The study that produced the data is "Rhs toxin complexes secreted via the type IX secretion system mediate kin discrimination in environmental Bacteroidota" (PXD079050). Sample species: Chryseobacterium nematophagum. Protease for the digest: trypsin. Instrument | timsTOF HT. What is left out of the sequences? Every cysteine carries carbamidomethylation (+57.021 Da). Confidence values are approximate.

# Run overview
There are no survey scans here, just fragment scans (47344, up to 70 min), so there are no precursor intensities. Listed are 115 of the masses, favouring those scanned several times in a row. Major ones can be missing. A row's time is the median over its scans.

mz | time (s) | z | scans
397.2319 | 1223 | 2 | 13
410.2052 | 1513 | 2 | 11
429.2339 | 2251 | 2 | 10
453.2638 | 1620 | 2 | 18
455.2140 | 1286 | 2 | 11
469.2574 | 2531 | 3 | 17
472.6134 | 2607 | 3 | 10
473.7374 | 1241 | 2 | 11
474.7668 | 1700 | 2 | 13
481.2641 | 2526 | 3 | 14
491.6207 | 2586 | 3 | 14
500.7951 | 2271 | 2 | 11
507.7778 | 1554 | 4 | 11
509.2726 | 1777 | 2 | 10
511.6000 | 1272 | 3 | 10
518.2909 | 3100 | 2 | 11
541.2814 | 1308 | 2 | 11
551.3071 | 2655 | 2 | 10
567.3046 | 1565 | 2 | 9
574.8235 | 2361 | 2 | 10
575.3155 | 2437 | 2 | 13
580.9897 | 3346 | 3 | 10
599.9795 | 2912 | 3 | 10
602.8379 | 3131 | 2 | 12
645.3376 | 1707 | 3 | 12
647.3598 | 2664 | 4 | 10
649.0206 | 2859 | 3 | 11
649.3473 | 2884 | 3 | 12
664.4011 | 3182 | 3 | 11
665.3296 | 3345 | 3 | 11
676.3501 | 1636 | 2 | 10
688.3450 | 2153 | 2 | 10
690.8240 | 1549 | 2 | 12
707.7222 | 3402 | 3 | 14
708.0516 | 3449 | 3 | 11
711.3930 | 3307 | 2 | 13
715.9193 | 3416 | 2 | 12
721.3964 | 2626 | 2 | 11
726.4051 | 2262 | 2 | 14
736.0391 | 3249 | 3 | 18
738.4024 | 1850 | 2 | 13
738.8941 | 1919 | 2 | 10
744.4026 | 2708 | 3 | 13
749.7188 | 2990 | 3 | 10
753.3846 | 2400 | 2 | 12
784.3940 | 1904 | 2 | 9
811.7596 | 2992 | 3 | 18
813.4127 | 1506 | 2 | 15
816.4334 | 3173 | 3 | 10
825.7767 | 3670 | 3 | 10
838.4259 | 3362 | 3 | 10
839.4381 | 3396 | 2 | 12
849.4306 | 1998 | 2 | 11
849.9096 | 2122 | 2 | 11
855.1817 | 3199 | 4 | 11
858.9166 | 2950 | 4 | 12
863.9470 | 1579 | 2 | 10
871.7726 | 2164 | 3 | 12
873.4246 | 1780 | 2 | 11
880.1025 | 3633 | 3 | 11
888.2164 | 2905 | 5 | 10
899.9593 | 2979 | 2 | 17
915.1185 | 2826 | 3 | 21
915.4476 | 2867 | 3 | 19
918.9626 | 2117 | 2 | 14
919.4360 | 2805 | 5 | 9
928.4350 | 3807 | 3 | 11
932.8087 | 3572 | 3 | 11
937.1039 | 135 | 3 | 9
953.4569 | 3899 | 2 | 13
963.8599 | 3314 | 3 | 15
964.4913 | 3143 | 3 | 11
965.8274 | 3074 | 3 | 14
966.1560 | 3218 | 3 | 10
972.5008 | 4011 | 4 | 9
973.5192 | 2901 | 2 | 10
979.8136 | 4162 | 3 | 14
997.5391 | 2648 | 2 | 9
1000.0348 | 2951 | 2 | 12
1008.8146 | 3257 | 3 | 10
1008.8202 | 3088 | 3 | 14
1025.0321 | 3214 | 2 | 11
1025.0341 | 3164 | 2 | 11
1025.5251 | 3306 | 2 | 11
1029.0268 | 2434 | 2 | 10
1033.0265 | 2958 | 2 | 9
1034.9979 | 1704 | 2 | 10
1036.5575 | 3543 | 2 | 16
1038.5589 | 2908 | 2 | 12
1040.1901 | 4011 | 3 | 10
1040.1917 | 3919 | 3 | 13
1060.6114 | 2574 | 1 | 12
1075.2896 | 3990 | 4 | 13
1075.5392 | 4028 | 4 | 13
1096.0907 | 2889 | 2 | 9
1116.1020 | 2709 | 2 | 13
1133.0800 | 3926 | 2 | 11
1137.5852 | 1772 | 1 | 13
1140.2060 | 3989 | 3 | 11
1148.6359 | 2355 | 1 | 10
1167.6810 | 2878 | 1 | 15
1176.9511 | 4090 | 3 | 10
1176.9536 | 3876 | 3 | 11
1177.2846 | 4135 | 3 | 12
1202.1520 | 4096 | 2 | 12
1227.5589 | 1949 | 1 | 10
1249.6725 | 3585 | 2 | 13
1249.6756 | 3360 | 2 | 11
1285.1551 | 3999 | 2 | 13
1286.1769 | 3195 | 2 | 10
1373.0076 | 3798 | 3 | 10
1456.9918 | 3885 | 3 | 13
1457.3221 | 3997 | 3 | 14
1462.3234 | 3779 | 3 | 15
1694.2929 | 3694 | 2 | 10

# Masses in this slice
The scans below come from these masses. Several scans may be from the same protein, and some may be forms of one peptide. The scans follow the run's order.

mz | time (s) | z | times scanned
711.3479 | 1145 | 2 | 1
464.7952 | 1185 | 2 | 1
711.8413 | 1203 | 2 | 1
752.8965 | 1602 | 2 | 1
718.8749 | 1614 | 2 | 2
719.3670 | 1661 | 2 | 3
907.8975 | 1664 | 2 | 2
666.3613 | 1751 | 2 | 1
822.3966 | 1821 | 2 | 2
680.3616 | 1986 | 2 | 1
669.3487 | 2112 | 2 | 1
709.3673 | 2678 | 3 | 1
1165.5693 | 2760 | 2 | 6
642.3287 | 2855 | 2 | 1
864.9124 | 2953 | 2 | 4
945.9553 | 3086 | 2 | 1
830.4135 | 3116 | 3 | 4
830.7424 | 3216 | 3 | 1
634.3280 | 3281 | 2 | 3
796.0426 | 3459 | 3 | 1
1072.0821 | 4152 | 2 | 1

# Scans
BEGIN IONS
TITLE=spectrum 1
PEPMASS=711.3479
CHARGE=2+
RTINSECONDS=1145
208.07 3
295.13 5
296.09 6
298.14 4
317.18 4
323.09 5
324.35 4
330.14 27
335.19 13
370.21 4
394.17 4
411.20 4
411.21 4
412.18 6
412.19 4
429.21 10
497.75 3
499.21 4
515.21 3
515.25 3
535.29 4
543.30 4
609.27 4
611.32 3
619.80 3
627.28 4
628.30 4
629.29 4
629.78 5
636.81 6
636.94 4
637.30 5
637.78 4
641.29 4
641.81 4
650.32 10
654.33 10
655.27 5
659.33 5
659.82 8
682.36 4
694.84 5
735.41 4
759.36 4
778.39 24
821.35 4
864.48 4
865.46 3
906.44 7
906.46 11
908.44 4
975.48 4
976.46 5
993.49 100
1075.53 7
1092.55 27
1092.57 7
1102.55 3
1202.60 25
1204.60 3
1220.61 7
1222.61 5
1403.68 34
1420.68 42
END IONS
Ranking:
#1 NSQVSQDNTLSTK (confidence 99%)
Source protein: Aminopeptidase N (D1632_13225, A0A3M7L965)
Assigned peaks: 317.18 (y(3)-H2O), 330.14 (b(3)), 335.19 (y(3)), 411.20 (b(4)-H2O), 412.18 (b(4)-NH3), 429.21 (b(4)), 499.21 (b(5)-NH3), 627.28 (b(6)-NH3), 654.33 (y(12)++), 778.39 (y(7)), 906.46 (y(8)), 975.48 (y(9)-H2O), 976.46 (y(9)-NH3), 993.49 (y(9)), 1075.53 (y(10)-NH3), 1092.55 (y(10)), 1202.60 (y(11)-H2O), 1220.61 (y(11))

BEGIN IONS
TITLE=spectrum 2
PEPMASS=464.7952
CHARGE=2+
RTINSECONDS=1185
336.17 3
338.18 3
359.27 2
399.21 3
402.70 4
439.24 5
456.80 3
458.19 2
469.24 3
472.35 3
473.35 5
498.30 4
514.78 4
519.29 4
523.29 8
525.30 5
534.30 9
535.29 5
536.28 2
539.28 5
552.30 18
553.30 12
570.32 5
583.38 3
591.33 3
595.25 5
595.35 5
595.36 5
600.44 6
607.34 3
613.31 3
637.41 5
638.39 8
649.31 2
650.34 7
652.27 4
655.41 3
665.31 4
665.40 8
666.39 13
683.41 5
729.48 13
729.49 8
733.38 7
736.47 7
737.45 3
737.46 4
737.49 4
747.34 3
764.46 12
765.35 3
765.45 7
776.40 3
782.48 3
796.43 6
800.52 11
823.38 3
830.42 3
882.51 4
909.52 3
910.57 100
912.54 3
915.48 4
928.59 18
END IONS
Ranking:
#1 QAEKLIVK (confidence 99%)
Source protein: T9SS C-terminal target domain-containing protein (D1632_13800, A0A3M7L7E8)
Assigned peaks: 359.27 (y(3)), 439.24 (b(4)-H2O), 472.35 (y(4)), 552.30 (b(5)-H2O), 553.30 (b(5)-NH3), 570.32 (b(5)), 600.44 (y(5)), 665.40 (b(6)-H2O), 666.39 (b(6)-NH3), 683.41 (b(6)), 729.48 (y(6)), 764.46 (b(7)-H2O), 765.45 (b(7)-NH3), 782.48 (b(7)), 800.52 (y(7)), 928.59 (precursor)

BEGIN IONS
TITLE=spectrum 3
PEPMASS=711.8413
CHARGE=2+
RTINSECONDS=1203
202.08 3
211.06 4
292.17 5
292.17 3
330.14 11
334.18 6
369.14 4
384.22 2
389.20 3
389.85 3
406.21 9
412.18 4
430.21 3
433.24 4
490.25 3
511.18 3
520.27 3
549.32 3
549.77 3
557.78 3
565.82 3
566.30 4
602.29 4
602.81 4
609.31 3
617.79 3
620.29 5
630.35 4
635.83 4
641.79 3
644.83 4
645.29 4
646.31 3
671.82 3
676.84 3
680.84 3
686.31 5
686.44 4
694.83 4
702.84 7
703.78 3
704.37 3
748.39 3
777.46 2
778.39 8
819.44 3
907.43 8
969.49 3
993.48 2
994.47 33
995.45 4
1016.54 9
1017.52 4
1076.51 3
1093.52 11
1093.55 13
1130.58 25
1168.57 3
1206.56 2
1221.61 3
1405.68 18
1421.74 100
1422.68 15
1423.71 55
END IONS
Against scan 1, this peptide measures about 0.99 Da heavier. Recurring here: that scan's b(3) and y(7). Shifted by that mass: scan 1's y(8) to 907.43, y(9) to 994.47, y(10) to 1093.55, y(11) to 1221.61.
Ranking:
#1 NSQVSQ[Deamidated]DNTLSTK (confidence 98%)
Source protein: Aminopeptidase N (D1632_13225, A0A3M7L965)
Assigned peaks: 202.08 (b(2)), 330.14 (b(3)), 412.18 (b(4)-NH3), 549.32 (y(5)), 602.29 (y(11)-H2O++), 645.29 (b(6)), 646.31 (y(12)-NH3++), 702.84 (precursor-H2O++), 778.39 (y(7)), 907.43 (y(8)), 994.47 (y(9)), 1076.51 (y(10)-NH3), 1093.55 (y(10)), 1221.61 (y(11)), 1422.68 (precursor)

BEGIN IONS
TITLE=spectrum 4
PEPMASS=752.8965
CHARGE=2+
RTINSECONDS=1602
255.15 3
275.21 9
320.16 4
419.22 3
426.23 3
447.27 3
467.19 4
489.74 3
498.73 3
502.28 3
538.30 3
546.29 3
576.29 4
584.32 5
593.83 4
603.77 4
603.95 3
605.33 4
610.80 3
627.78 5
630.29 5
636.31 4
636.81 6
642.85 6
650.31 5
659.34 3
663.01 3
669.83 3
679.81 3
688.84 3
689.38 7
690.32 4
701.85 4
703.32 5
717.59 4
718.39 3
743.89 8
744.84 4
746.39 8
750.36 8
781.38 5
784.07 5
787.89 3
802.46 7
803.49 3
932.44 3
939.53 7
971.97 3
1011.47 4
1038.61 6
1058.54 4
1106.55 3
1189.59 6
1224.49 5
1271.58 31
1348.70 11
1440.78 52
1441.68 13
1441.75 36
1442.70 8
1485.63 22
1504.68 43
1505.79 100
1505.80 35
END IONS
Ranking:
#1 GVYM[Oxidation]VHIIQ[Deamidated]GDKK (confidence 90%)
Source protein: T9SS C-terminal target domain-containing protein (D1632_13800, A0A3M7L7E8)
Assigned peaks: 275.21 (y(2)), 320.16 (b(3)), 467.19 (b(4)), 576.29 (y(5)), 584.32 (y(10)-H2O++), 689.38 (y(6)), 703.32 (b(6)), 743.89 (precursor-H2O++), 802.46 (y(7)), 939.53 (y(8)), 1038.61 (y(9)), 1058.54 (b(9)), 1348.70 (y(11))

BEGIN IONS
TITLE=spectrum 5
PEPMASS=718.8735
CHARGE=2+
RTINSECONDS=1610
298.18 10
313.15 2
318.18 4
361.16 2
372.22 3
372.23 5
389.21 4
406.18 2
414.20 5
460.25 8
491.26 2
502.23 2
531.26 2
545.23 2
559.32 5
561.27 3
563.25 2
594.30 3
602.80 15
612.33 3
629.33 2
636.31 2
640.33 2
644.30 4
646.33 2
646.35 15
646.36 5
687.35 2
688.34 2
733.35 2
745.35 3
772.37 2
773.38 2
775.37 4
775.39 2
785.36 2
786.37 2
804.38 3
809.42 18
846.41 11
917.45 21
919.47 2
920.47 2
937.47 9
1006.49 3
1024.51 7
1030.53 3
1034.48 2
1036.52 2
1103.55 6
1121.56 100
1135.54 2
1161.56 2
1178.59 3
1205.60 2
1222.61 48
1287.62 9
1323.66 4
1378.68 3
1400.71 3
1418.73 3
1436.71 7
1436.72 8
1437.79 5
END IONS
Ranking:
#1 ITTPSQYSVAANGK (confidence 99%)
Source protein: Aminopeptidase N (D1632_13225, A0A3M7L965)
Assigned peaks: 298.18 (b(3)-H2O), 318.18 (y(3)), 389.21 (y(4)), 414.20 (int TPSQ), 460.25 (y(5)), 559.32 (y(6)), 563.25 (int PSQYS), 602.80 (y(12)-H2O++), 629.33 (y(7)-NH3), 646.35 (y(7)), 773.38 (b(7)-H2O), 809.42 (y(8)), 919.47 (y(9)-H2O), 920.47 (y(9)-H2O isotope), 937.47 (y(9)), 1006.49 (y(10)-H2O), 1024.51 (y(10)), 1103.55 (y(11)-H2O), 1121.56 (y(11)), 1222.61 (y(12)), 1323.66 (y(13))

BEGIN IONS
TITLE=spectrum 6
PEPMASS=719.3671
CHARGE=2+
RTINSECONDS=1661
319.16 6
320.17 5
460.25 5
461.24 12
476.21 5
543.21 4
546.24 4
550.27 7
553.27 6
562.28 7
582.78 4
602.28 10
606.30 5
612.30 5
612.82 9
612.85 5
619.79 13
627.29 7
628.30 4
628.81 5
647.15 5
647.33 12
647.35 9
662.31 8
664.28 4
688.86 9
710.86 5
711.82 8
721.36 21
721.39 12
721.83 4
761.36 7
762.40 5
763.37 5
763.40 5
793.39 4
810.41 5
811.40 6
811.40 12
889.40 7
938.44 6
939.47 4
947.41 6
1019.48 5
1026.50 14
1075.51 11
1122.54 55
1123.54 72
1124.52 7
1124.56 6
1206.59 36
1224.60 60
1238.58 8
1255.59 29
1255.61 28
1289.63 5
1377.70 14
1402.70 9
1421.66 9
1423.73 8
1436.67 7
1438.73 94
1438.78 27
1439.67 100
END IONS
Compared with scan 5, this peptide measures about 0.99 Da heavier. Shifted by that mass: scan 5's y(3) to 319.16, y(5) to 461.24, y(7) to 647.33, y(8) to 810.41, y(11) to 1122.54.
Ranking:
#1 ITTPSQYSVAAN[Deamidated]GK (confidence 60%)
Source protein: Aminopeptidase N (D1632_13225, A0A3M7L965), if the peptide is right
Assigned peaks: 319.16 (y(3)), 461.24 (y(5)), 553.27 (y(11)-NH3++), 612.30 (y(12)++), 647.33 (y(7)), 710.86 (precursor-NH3++), 810.41 (y(8)), 1122.54 (y(11)), 1123.54 (y(11) isotope)

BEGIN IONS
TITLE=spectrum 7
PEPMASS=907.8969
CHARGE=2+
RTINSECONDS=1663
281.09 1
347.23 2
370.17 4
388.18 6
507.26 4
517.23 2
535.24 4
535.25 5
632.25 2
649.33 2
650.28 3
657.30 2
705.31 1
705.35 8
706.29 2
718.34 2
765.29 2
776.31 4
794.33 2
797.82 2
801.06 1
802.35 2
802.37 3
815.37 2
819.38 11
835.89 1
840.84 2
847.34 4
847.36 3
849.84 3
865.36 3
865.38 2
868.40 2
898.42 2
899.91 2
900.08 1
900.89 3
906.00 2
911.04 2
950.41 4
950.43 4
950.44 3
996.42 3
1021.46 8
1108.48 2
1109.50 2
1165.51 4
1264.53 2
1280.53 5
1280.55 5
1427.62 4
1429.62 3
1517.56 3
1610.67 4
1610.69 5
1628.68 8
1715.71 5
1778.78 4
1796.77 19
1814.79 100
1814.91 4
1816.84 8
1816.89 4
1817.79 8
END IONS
Ranking:
#1 VSSNFDGSAMNGDEGTVK (confidence 99%)
Source protein: Energy transducer TonB (D1631_17600, A0A3M7TJZ0)
Assigned peaks: 347.23 (y(3)), 370.17 (b(4)-H2O), 388.18 (b(4)), 507.26 (a(5)), 517.23 (b(5)-H2O), 535.25 (b(5)), 650.28 (b(6)), 705.31 (y(14)-H2O++), 705.35 (y(7)), 776.31 (b(8)-H2O), 794.33 (b(8)), 802.35 (y(8)-NH3), 819.38 (y(8)), 847.36 (b(9)-H2O), 849.84 (y(17)-NH3++), 865.38 (b(9)), 950.43 (y(9)), 996.42 (b(10)), 1021.46 (y(10)), 1108.48 (y(11)), 1165.51 (y(12)), 1280.55 (y(13)), 1427.62 (y(14)), 1610.67 (y(16)-H2O), 1628.68 (y(16)), 1715.71 (y(17)), 1814.79 (precursor)

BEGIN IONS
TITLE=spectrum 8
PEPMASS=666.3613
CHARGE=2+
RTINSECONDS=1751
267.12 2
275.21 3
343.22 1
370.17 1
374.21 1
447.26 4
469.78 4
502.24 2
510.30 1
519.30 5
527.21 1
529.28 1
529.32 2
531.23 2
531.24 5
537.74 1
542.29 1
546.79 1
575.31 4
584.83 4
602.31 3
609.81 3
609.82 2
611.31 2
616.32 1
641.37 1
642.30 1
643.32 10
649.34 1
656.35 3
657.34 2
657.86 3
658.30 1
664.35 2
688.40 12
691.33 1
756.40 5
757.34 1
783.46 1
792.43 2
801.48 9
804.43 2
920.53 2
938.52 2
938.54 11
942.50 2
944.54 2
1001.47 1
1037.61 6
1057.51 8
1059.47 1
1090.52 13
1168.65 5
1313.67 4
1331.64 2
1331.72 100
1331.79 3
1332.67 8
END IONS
Ranking:
#1 YMVHIIQGDKK (confidence 99%)
Source protein: T9SS C-terminal target domain-containing protein (D1632_13800, A0A3M7L7E8)
Assigned peaks: 267.12 (a(2)), 275.21 (y(2)), 447.26 (y(4)), 469.78 (y(8)++), 510.30 (y(9)-H2O++), 519.30 (y(9)++), 531.24 (b(4)), 575.31 (y(5)), 584.83 (y(10)++), 657.86 (precursor-NH3++), 688.40 (y(6)), 783.46 (y(7)-H2O), 801.48 (y(7)), 920.53 (y(8)-H2O), 938.54 (y(8)), 942.50 (b(8)), 1037.61 (y(9)), 1057.51 (b(9)), 1168.65 (y(10)), 1331.72 (precursor)

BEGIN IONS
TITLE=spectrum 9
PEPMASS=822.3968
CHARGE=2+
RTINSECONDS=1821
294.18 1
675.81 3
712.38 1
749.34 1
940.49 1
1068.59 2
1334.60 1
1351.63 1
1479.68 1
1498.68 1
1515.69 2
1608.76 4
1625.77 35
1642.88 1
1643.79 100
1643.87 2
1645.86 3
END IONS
Ranking:
#1 QSMNDKIDRFDFK (confidence 90%)
Source protein: Aminopeptidase N (D1632_13225, A0A3M7L965)
Assigned peaks: 294.18 (y(2)), 675.81 (b(11)++), 712.38 (y(5)), 749.34 (b(12)++), 940.49 (y(7)), 1068.59 (y(8)), 1479.68 (b(12)-H2O), 1498.68 (y(12)-NH3), 1643.79 (precursor)

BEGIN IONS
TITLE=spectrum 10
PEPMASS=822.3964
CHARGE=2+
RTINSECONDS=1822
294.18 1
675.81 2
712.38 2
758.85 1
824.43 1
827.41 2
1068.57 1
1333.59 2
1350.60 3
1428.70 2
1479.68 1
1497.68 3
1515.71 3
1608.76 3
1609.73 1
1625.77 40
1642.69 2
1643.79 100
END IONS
The same precursor as scan 9 and at about the same time. Shared peaks include scan 9's b(11)++, y(2), y(5) and y(8).
Ranking:
#1 QSMNDKIDRFDFK (confidence 90%)
Source protein: Aminopeptidase N (D1632_13225, A0A3M7L965)
Assigned peaks: 294.18 (y(2)), 675.81 (b(11)++), 712.38 (y(5)), 827.41 (y(6)), 1068.57 (y(8)), 1333.59 (b(11)-NH3), 1350.60 (b(11)), 1428.70 (y(11)), 1479.68 (b(12)-H2O), 1497.68 (b(12)), 1515.71 (y(12)), 1643.79 (precursor)

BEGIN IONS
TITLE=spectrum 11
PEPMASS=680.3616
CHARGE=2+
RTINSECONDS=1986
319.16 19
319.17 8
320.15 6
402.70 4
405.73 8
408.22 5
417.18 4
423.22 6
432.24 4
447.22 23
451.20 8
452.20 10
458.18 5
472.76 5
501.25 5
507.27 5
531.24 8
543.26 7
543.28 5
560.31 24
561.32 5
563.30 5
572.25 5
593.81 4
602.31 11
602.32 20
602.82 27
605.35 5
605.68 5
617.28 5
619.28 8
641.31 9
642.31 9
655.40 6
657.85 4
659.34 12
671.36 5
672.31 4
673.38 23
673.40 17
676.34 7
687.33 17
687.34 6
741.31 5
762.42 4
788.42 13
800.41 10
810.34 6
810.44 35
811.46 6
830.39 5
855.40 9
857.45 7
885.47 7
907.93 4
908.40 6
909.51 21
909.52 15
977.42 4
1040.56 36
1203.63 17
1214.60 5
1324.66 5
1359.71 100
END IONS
Ranking:
#1 GVYMVHIIQGDK (confidence 99%)
Source protein: T9SS C-terminal target domain-containing protein (D1632_13800, A0A3M7L7E8)
Assigned peaks: 319.16 (y(3)), 320.15 (b(3)), 405.73 (y(7)++), 447.22 (y(4)), 451.20 (b(4)), 531.24 (int YMVH), 543.28 (y(5)-NH3), 560.31 (y(5)), 593.81 (y(10)-NH3++), 602.31 (y(10)++), 671.36 (precursor-H2O++), 673.38 (y(6)), 687.33 (b(6)), 800.41 (b(7)), 810.44 (y(7)), 909.51 (y(8)), 1040.56 (y(9)), 1203.63 (y(10))

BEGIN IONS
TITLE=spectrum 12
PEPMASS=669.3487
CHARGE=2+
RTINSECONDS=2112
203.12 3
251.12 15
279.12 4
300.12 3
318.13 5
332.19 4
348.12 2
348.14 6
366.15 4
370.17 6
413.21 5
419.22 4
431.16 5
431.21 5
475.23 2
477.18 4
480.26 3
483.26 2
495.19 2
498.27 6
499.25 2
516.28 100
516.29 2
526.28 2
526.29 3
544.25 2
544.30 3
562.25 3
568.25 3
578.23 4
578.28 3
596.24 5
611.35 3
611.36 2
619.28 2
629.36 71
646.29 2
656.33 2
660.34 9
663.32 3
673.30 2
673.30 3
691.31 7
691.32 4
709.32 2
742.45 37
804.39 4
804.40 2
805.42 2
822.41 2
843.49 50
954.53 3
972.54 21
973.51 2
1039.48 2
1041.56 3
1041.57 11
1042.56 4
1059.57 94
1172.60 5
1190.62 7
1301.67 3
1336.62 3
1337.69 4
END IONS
Ranking:
#1 FMSETILPSGQK (confidence 99%)
Source protein: Aminopeptidase N (D1632_13225, A0A3M7L965)
Assigned peaks: 251.12 (a(2)), 279.12 (b(2)), 300.12 (int SET-H2O), 318.13 (int SET), 332.19 (y(3)), 348.12 (int MSE), 348.14 (b(3)-H2O), 366.15 (b(3)), 370.17 (int PSGQ), 419.22 (y(4)), 477.18 (b(4)-H2O), 495.19 (b(4)), 498.27 (y(5)-H2O), 499.25 (y(5)-NH3), 516.28 (y(5)), 568.25 (a(5)), 578.23 (b(5)-H2O), 596.24 (b(5)), 611.35 (y(6)-H2O), 629.36 (y(6)), 660.34 (precursor-H2O++), 691.31 (b(6)-H2O), 709.32 (b(6)), 742.45 (y(7)), 804.40 (b(7)-H2O), 822.41 (b(7)), 843.49 (y(8)), 954.53 (y(9)-H2O), 972.54 (y(9)), 1041.56 (y(10)-H2O), 1042.56 (y(10)-H2O isotope), 1059.57 (y(10)), 1172.60 (y(11)-H2O), 1190.62 (y(11)), 1337.69 (precursor)

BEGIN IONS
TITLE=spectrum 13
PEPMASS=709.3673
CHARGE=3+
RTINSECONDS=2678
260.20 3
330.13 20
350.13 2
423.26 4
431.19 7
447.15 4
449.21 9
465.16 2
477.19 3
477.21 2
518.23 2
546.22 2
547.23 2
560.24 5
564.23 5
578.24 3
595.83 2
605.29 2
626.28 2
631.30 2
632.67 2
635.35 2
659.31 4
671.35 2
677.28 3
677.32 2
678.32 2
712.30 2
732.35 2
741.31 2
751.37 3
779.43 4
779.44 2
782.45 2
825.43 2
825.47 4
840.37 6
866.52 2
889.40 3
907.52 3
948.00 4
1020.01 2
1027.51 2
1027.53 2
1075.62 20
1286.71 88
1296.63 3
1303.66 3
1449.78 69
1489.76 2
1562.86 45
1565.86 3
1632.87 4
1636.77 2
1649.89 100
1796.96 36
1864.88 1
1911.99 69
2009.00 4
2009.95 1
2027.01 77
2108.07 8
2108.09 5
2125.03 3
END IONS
Ranking:
#1 VDDFSLYPNPAKNELYLK (confidence 99%)
Source protein: Aminopeptidase N (D1632_13225, A0A3M7L965)
Assigned peaks: 260.20 (y(2)), 330.13 (b(3)), 350.13 (int DFS), 423.26 (y(3)), 449.21 (a(4)), 465.16 (int DDFS), 477.19 (b(4)), 546.22 (b(5)-H2O), 564.23 (b(5)), 635.35 (y(11)-NH3++), 659.31 (b(6)-H2O), 677.32 (b(6)), 779.43 (y(6)), 840.37 (b(7)), 907.52 (y(7)), 948.00 (y(16)-NH3++), 1075.62 (y(9)), 1286.71 (y(11)), 1449.78 (y(12)), 1562.86 (y(13)), 1632.87 (y(14)-NH3), 1649.89 (y(14)), 1796.96 (y(15)), 1911.99 (y(16)), 2009.00 (y(17)-H2O), 2027.01 (y(17))

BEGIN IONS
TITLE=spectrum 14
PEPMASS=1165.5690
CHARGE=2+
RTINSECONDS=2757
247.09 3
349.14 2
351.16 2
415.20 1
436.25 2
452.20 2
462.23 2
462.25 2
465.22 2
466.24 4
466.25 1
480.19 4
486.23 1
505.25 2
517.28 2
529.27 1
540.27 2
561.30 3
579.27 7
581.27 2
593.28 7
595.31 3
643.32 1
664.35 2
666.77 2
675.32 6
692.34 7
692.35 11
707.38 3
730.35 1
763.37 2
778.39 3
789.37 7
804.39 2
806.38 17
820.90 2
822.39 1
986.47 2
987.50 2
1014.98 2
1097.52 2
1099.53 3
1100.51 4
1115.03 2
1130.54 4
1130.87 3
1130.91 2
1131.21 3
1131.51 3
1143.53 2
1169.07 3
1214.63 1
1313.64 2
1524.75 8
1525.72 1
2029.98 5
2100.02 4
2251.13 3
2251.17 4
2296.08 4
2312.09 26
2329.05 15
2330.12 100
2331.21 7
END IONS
Ranking:
#1 MVAYNINPNTLNYDLQYQR (confidence 99%)
Source protein: Aminopeptidase N (D1632_13225, A0A3M7L965)
Assigned peaks: 462.23 (int AYNI), 465.22 (b(4)), 466.24 (y(3)), 540.27 (int PNTLN), 579.27 (b(5)), 675.32 (b(6)-NH3), 692.35 (b(6)), 707.38 (y(5)), 778.39 (a(7)), 789.37 (b(7)-NH3), 804.39 (y(6)-H2O), 806.38 (b(7)), 822.39 (y(6)), 1014.98 (y(16)++), 1099.53 (y(8)), 1100.51 (b(10)-H2O), 1313.64 (y(10)), 1524.75 (y(12)), 2100.02 (y(17)), 2330.12 (precursor)

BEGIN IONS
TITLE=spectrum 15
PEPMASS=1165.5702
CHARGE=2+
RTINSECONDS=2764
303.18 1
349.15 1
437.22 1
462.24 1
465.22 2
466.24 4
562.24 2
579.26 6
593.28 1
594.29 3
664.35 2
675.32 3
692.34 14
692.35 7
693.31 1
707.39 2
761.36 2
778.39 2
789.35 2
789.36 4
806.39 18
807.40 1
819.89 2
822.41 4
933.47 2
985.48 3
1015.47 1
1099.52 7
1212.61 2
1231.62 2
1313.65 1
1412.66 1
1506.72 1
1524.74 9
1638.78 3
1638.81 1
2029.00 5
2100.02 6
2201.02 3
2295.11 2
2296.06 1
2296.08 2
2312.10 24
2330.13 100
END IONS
Same precursor as scan 14 and at about the same time. Recurring here: that scan's b(7), y(3), y(5), y(6), y(8), y(10), y(12) and y(17).
Ranking:
#1 MVAYNINPNTLNYDLQYQR (confidence 99%)
Source protein: Aminopeptidase N (D1632_13225, A0A3M7L965)
Assigned peaks: 303.18 (y(2)), 349.15 (int AYN), 437.22 (a(4)), 462.24 (int AYNI), 465.22 (b(4)), 466.24 (y(3)), 562.24 (b(5)-NH3), 579.26 (b(5)), 594.29 (y(4)), 664.35 (a(6)), 675.32 (b(6)-NH3), 692.34 (b(6)), 707.39 (y(5)), 778.39 (a(7)), 789.36 (b(7)-NH3), 806.39 (b(7)), 819.89 (y(13)++), 822.41 (y(6)), 933.47 (y(15)++), 985.48 (y(7)), 1099.52 (y(8)), 1212.61 (y(9)), 1231.62 (b(11)), 1313.65 (y(10)), 1506.72 (y(12)-H2O), 1524.74 (y(12)), 1638.78 (y(13)), 2029.00 (y(16)), 2100.02 (y(17)), 2330.13 (precursor)

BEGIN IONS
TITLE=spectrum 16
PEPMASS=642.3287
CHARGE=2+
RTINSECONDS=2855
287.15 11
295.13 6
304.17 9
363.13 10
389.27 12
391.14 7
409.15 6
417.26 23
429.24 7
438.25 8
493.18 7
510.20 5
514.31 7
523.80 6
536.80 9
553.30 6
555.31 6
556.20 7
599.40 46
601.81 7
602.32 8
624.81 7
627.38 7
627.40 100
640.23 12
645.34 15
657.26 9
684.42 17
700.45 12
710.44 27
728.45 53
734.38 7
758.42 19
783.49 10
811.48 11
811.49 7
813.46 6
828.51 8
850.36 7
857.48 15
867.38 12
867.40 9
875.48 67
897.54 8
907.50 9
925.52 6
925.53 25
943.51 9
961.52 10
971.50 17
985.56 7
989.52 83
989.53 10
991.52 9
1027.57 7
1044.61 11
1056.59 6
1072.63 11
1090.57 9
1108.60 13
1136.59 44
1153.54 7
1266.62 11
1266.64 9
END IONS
Ranking:
#1 FRLPLTM[Oxidation]NFE (confidence 99%)
Source protein: Energy transducer TonB (D1631_17600, A0A3M7TJZ0)
Assigned peaks: 287.15 (b(2)-NH3), 295.13 (y(2)), 304.17 (b(2)), 363.13 (int TM[Oxidation]N), 389.27 (a(3)), 417.26 (b(3)), 429.24 (b(7)-H2O++), 514.31 (b(4)), 556.20 (y(4)), 599.40 (a(5)), 627.40 (b(5)), 640.23 (y(5)-NH3), 657.26 (y(5)), 700.45 (a(6)), 710.44 (b(6)-H2O), 728.45 (b(6)), 811.48 (b(7)-CH4SO), 850.36 (y(7)-NH3), 857.48 (b(7)-H2O), 867.40 (y(7)), 875.48 (b(7)), 925.53 (b(8)-CH4SO), 971.50 (b(8)-H2O), 989.52 (b(8)), 1108.60 (a(9)), 1136.59 (b(9))

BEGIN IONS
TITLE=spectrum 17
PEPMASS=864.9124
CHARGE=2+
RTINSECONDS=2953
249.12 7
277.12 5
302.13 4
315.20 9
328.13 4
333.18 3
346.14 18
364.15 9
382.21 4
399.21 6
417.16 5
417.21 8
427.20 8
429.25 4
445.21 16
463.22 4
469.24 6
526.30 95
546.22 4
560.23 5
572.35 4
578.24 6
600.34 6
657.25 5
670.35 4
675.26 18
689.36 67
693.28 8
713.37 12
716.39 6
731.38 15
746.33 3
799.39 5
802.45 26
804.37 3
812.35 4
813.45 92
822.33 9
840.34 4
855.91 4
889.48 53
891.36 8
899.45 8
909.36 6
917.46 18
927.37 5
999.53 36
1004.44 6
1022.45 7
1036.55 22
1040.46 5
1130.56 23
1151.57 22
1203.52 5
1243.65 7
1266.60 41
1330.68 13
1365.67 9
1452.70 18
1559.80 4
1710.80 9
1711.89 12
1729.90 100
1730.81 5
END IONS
Ranking:
#1 EFSVDDFSLYPNPAK (confidence 99%)
Source protein: Aminopeptidase N (D1632_13225, A0A3M7L965)
Assigned peaks: 249.12 (a(2)), 277.12 (b(2)), 302.13 (int SVD), 315.20 (y(3)), 346.14 (b(3)-H2O), 364.15 (b(3)), 417.16 (int SVDD), 429.25 (y(4)), 445.21 (b(4)-H2O), 463.22 (b(4)), 526.30 (y(5)), 560.23 (b(5)-H2O), 578.24 (b(5)), 675.26 (b(6)-H2O), 689.36 (y(6)), 693.28 (b(6)), 802.45 (y(7)), 812.35 (a(7)), 822.33 (b(7)-H2O), 840.34 (b(7)), 855.91 (precursor-H2O++), 889.48 (y(8)), 909.36 (b(8)-H2O), 927.37 (b(8)), 1022.45 (b(9)-H2O), 1036.55 (y(9)), 1040.46 (b(9)), 1151.57 (y(10)), 1203.52 (b(10)), 1266.60 (y(11)), 1365.67 (y(12)), 1452.70 (y(13))

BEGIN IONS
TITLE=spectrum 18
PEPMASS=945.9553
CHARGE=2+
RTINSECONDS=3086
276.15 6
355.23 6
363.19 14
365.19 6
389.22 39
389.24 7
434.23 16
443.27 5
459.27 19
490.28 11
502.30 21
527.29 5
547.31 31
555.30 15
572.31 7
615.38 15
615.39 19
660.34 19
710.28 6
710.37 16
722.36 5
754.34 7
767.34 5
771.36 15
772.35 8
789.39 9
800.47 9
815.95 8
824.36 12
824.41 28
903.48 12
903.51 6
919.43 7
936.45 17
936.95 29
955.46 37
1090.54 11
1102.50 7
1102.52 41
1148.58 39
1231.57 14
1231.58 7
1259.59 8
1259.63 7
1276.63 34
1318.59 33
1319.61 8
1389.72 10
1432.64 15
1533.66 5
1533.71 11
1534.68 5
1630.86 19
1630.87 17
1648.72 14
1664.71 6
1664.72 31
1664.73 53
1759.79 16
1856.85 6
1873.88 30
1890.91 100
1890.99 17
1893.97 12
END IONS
Ranking:
#1 LLMTNSEFMNYLASEK (confidence 99%)
Source protein: Aminopeptidase N (D1632_13225, A0A3M7L965)
Assigned peaks: 276.15 (y(2)), 363.19 (y(3)), 434.23 (y(4)), 459.27 (b(4)), 547.31 (y(5)), 555.30 (b(5)-H2O), 660.34 (b(6)), 710.37 (y(6)), 767.34 (y(13)++), 771.36 (b(7)-H2O), 772.35 (b(7)-NH3), 789.39 (b(7)), 824.36 (y(14)-NH3++), 824.41 (y(7)), 919.43 (b(8)-NH3), 936.45 (b(8)), 936.95 (precursor-H2O++), 955.46 (y(8)), 1102.52 (y(9)), 1231.57 (y(10)), 1318.59 (y(11)), 1432.64 (y(12)), 1533.71 (y(13)), 1664.73 (y(14)), 1759.79 (y(15)-H2O), 1890.91 (precursor)
Probable second peptide in the scan: FIQLIQGSTGNEITIEK (2+, m/z 946.01): 389.22 (b(3)), 389.24 (y(3)), 490.28 (y(4)), 502.30 (b(4)), 615.39 (b(5)), 800.47 (b(7)), 903.48 (y(8)), 1148.58 (y(11)), 1276.63 (y(12)), 1389.72 (y(13)), 1630.86 (y(15))

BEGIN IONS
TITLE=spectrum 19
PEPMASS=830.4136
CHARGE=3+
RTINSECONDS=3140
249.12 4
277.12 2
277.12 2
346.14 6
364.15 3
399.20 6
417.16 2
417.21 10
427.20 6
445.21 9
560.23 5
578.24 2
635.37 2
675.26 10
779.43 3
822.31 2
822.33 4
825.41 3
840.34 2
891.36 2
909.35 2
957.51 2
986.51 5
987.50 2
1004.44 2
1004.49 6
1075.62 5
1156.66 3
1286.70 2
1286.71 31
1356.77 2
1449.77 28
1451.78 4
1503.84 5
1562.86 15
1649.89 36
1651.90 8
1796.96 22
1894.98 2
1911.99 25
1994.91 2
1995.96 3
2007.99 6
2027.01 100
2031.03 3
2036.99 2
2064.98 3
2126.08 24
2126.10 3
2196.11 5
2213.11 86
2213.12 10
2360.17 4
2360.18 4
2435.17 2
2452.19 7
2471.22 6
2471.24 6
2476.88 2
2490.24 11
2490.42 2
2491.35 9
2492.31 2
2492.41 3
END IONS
Relative to scan 13, this peptide measures about 363.14 Da heavier. Shared peaks include that scan's y(9), y(11), y(12), y(13), y(14), y(15), y(16) and y(17). Moved by the same mass: that scan's b(4) to 840.34 (b(7) here).
Ranking:
#1 EFSVDDFSLYPNPAKNELYLK (confidence 99%)
Source protein: Aminopeptidase N (D1632_13225, A0A3M7L965)
Assigned peaks: 249.12 (a(2)), 277.12 (b(2)), 346.14 (b(3)-H2O), 364.15 (b(3)), 417.16 (int SVDD), 445.21 (b(4)-H2O), 560.23 (b(5)-H2O), 578.24 (b(5)), 675.26 (b(6)-H2O), 779.43 (y(6)), 822.33 (b(7)-H2O), 840.34 (b(7)), 909.35 (b(8)-H2O), 1075.62 (y(9)), 1286.71 (y(11)), 1449.77 (y(12)), 1562.86 (y(13)), 1649.89 (y(14)), 1796.96 (y(15)), 1911.99 (y(16)), 2027.01 (y(17)), 2126.08 (y(18)), 2213.11 (y(19)), 2360.18 (y(20))
Probable second peptide in the scan: KLAASEKSEVIISFPNSEGILEK (3+, m/z 830.45): 986.51 (y(9)), 1156.66 (b(11)), 1356.77 (b(13)), 1503.84 (b(14))

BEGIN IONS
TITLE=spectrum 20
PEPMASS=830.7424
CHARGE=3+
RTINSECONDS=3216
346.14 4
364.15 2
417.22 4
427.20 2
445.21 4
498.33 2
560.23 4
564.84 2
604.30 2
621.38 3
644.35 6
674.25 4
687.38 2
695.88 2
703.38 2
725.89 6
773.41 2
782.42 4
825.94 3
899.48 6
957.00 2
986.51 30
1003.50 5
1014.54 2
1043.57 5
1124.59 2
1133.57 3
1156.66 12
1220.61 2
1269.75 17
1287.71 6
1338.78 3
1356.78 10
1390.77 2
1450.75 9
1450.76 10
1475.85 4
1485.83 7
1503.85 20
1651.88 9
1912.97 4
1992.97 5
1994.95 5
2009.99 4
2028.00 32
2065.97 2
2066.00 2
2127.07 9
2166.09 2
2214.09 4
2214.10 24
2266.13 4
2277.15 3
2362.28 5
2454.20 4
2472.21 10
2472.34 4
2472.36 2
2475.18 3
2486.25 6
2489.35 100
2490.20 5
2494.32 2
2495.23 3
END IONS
Compared with scan 19, this peptide measures about 0.99 Da heavier. Recurring here: scan 19's b(3). Shifted by that mass: that scan's y(11) to 1287.71, y(12) to 1450.76, y(16) to 1912.97, y(17) to 2028.00, y(18) to 2127.07.
Ranking:
#1 EFSVDDFSLYPNPAKN[Deamidated]ELYLK (confidence 65%)
#2 EFSVDDFSLYPN[Deamidated]PAKNELYLK (confidence 20%)
Source protein: Aminopeptidase N (D1632_13225, A0A3M7L965), if the peptide is right
Assigned peaks, assuming the first: 346.14 (b(3)-H2O), 364.15 (b(3)), 445.21 (b(4)-H2O), 560.23 (b(5)-H2O), 644.35 (y(11)++), 725.89 (y(12)++), 773.41 (y(13)-H2O++), 782.42 (y(13)++), 825.94 (y(14)++), 899.48 (y(15)++), 957.00 (y(16)++), 1287.71 (y(11)), 1450.76 (y(12)), 1912.97 (y(16)), 2009.99 (y(17)-H2O), 2028.00 (y(17)), 2127.07 (y(18)), 2214.09 (y(19)), 2490.20 (precursor)

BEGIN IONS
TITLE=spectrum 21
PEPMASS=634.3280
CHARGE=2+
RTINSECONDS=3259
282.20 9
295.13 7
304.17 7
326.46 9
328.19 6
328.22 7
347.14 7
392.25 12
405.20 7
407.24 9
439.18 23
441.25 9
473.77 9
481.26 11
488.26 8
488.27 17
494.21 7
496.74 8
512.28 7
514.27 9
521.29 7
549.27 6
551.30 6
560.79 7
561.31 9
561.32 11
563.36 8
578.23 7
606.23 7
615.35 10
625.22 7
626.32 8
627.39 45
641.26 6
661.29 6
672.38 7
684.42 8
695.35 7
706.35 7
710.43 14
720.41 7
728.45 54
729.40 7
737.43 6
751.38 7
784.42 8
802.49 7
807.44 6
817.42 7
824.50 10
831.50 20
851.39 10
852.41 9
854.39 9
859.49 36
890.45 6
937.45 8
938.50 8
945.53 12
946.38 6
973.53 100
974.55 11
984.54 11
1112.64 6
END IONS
Against scan 16, this peptide measures about 16.00 Da lighter. Shared peaks include scan 16's b(5), b(6) and y(2). Moved by the same mass: that scan's b(7) to 859.49, b(8) to 973.53, y(5) to 641.26, y(7) to 851.39.
Ranking:
#1 FRLPLTMNFE (confidence 99%)
Source protein: Energy transducer TonB (D1631_17600, A0A3M7TJZ0)
Assigned peaks: 295.13 (y(2)), 560.79 (b(9)++), 627.39 (b(5)), 641.26 (y(5)), 710.43 (b(6)-H2O), 728.45 (b(6)), 851.39 (y(7)), 859.49 (b(7)), 945.53 (a(8)), 973.53 (b(8))

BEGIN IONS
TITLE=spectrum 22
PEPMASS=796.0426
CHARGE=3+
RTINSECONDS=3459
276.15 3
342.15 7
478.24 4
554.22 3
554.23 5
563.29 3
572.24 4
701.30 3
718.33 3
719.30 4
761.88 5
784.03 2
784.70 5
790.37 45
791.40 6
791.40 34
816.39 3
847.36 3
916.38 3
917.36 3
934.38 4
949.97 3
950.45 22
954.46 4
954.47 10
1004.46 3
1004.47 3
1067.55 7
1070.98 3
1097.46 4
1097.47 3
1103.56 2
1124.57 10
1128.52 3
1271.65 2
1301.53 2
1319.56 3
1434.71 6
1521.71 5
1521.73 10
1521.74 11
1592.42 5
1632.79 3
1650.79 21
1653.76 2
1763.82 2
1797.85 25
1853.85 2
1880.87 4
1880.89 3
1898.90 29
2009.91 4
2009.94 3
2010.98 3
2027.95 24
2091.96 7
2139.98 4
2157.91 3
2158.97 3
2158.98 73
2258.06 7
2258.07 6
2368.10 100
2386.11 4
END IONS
Ranking:
#1 QVMETFESYFGLYPFRDEK (confidence 99%)
Source protein: Aminopeptidase N (D1632_13225, A0A3M7L965)
Assigned peaks: 276.15 (y(2)), 342.15 (b(3)-NH3), 572.24 (b(5)-NH3), 718.33 (b(6)-H2O), 719.30 (b(6)-NH3), 790.37 (precursor-NH3+++), 791.40 (y(6)), 847.36 (b(7)-H2O), 954.47 (y(7)), 1067.55 (y(8)), 1070.98 (y(17)-H2O++), 1097.46 (b(9)-H2O), 1124.57 (y(9)), 1271.65 (y(10)), 1319.56 (b(11)), 1434.71 (y(11)), 1521.74 (y(12)), 1632.79 (y(13)-H2O), 1650.79 (y(13)), 1797.85 (y(14)), 1880.89 (y(15)-H2O), 1898.90 (y(15)), 2009.91 (y(16)-H2O), 2027.95 (y(16)), 2158.98 (y(17)), 2258.06 (y(18)), 2386.11 (precursor)

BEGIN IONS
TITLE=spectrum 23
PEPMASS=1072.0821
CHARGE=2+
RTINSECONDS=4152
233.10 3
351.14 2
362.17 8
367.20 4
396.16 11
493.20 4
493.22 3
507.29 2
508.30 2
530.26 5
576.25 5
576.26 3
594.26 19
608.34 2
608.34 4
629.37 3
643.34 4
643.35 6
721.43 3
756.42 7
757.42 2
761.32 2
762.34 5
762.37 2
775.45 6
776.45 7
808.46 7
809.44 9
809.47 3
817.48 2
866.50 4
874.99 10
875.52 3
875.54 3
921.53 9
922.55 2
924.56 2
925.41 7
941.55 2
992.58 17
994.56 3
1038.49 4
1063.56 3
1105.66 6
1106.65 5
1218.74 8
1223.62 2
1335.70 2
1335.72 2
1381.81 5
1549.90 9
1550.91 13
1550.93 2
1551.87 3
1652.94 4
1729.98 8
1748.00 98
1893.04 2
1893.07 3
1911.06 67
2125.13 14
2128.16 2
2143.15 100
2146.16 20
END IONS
Ranking:
#1 TMYPTPAYLIALSITNFVK (confidence 99%)
Source protein: Aminopeptidase N (D1632_13225, A0A3M7L965)
Assigned peaks: 233.10 (b(2)), 362.17 (int YPT), 367.20 (int PTPA), 396.16 (b(3)), 493.22 (b(4)), 507.29 (y(4)), 530.26 (int PTPAY), 576.25 (b(5)-H2O), 594.26 (b(5)), 608.34 (y(5)), 629.37 (int PAYLIA), 643.35 (int PTPAYL), 721.43 (y(6)), 762.34 (b(7)), 775.45 (y(14)++), 808.46 (y(7)), 921.53 (y(8)), 925.41 (b(8)), 992.58 (y(9)), 1038.49 (b(9)), 1063.56 (precursor-NH3++), 1105.66 (y(10)), 1218.74 (y(11)), 1335.70 (b(12)), 1381.81 (y(12)), 1549.90 (y(14)), 1550.91 (y(14) isotope), 1729.98 (y(16)-H2O), 1748.00 (y(16)), 1893.04 (y(17)-H2O), 1911.06 (y(17)), 2143.15 (precursor)

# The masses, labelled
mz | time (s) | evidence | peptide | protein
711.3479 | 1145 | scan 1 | NSQVSQDNTLSTK | Aminopeptidase N (A0A3M7L965)
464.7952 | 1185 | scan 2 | QAEKLIVK | T9SS C-terminal target domain-containing protein (A0A3M7L7E8)
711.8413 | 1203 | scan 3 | NSQVSQ[Deamidated]DNTLSTK | Aminopeptidase N (A0A3M7L965)
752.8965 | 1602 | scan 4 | GVYM[Oxidation]VHIIQ[Deamidated]GDKK | T9SS C-terminal target domain-containing protein (A0A3M7L7E8)
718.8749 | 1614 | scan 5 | ITTPSQYSVAANGK | Aminopeptidase N (A0A3M7L965)
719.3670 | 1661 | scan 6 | ITTPSQYSVAAN[Deamidated]GK (uncertain) | Aminopeptidase N (A0A3M7L965), if the peptide is right
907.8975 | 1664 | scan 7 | VSSNFDGSAMNGDEGTVK | Energy transducer TonB (A0A3M7TJZ0)
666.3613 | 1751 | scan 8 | YMVHIIQGDKK | T9SS C-terminal target domain-containing protein (A0A3M7L7E8)
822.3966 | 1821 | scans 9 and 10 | QSMNDKIDRFDFK | Aminopeptidase N (A0A3M7L965)
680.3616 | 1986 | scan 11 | GVYMVHIIQGDK | T9SS C-terminal target domain-containing protein (A0A3M7L7E8)
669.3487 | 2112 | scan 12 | FMSETILPSGQK | Aminopeptidase N (A0A3M7L965)
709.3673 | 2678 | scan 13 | VDDFSLYPNPAKNELYLK | Aminopeptidase N (A0A3M7L965)
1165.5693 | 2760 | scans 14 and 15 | MVAYNINPNTLNYDLQYQR | Aminopeptidase N (A0A3M7L965)
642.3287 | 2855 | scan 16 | FRLPLTM[Oxidation]NFE | Energy transducer TonB (A0A3M7TJZ0)
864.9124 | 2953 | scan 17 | EFSVDDFSLYPNPAK | Aminopeptidase N (A0A3M7L965)
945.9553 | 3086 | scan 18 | LLMTNSEFMNYLASEK | Aminopeptidase N (A0A3M7L965)
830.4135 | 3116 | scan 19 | EFSVDDFSLYPNPAKNELYLK | Aminopeptidase N (A0A3M7L965)
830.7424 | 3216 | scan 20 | EFSVDDFSLYPNPAKN[Deamidated]ELYLK (uncertain) | Aminopeptidase N (A0A3M7L965), if the peptide is right
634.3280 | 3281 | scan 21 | FRLPLTMNFE | Energy transducer TonB (A0A3M7TJZ0)
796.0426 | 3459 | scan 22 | QVMETFESYFGLYPFRDEK | Aminopeptidase N (A0A3M7L965)
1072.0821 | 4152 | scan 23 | TMYPTPAYLIALSITNFVK | Aminopeptidase N (A0A3M7L965)

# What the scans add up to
- Scans 1, 3, 5, 9, 10, 12, 13, 14, 15, 17, 18, 19, 22 and 23: 11 peptides of Aminopeptidase N (D1632_13225, A0A3M7L965). These scans cover residues 41-59, 177-215, 221-239, 274-292, 360-375 and 555-588 of its 641 residues. Scans 6 and 20 may belong here too.
- Scans 2, 4, 8 and 11: 4 peptides of T9SS C-terminal target domain-containing protein (D1632_13800, A0A3M7L7E8). These scans cover residues 412-432 of its 432 residues.
- Scans 7, 16 and 21: 2 peptides of Energy transducer TonB (D1631_17600, A0A3M7TJZ0). These scans cover residues 200-217 and 271-280 of its 280 residues.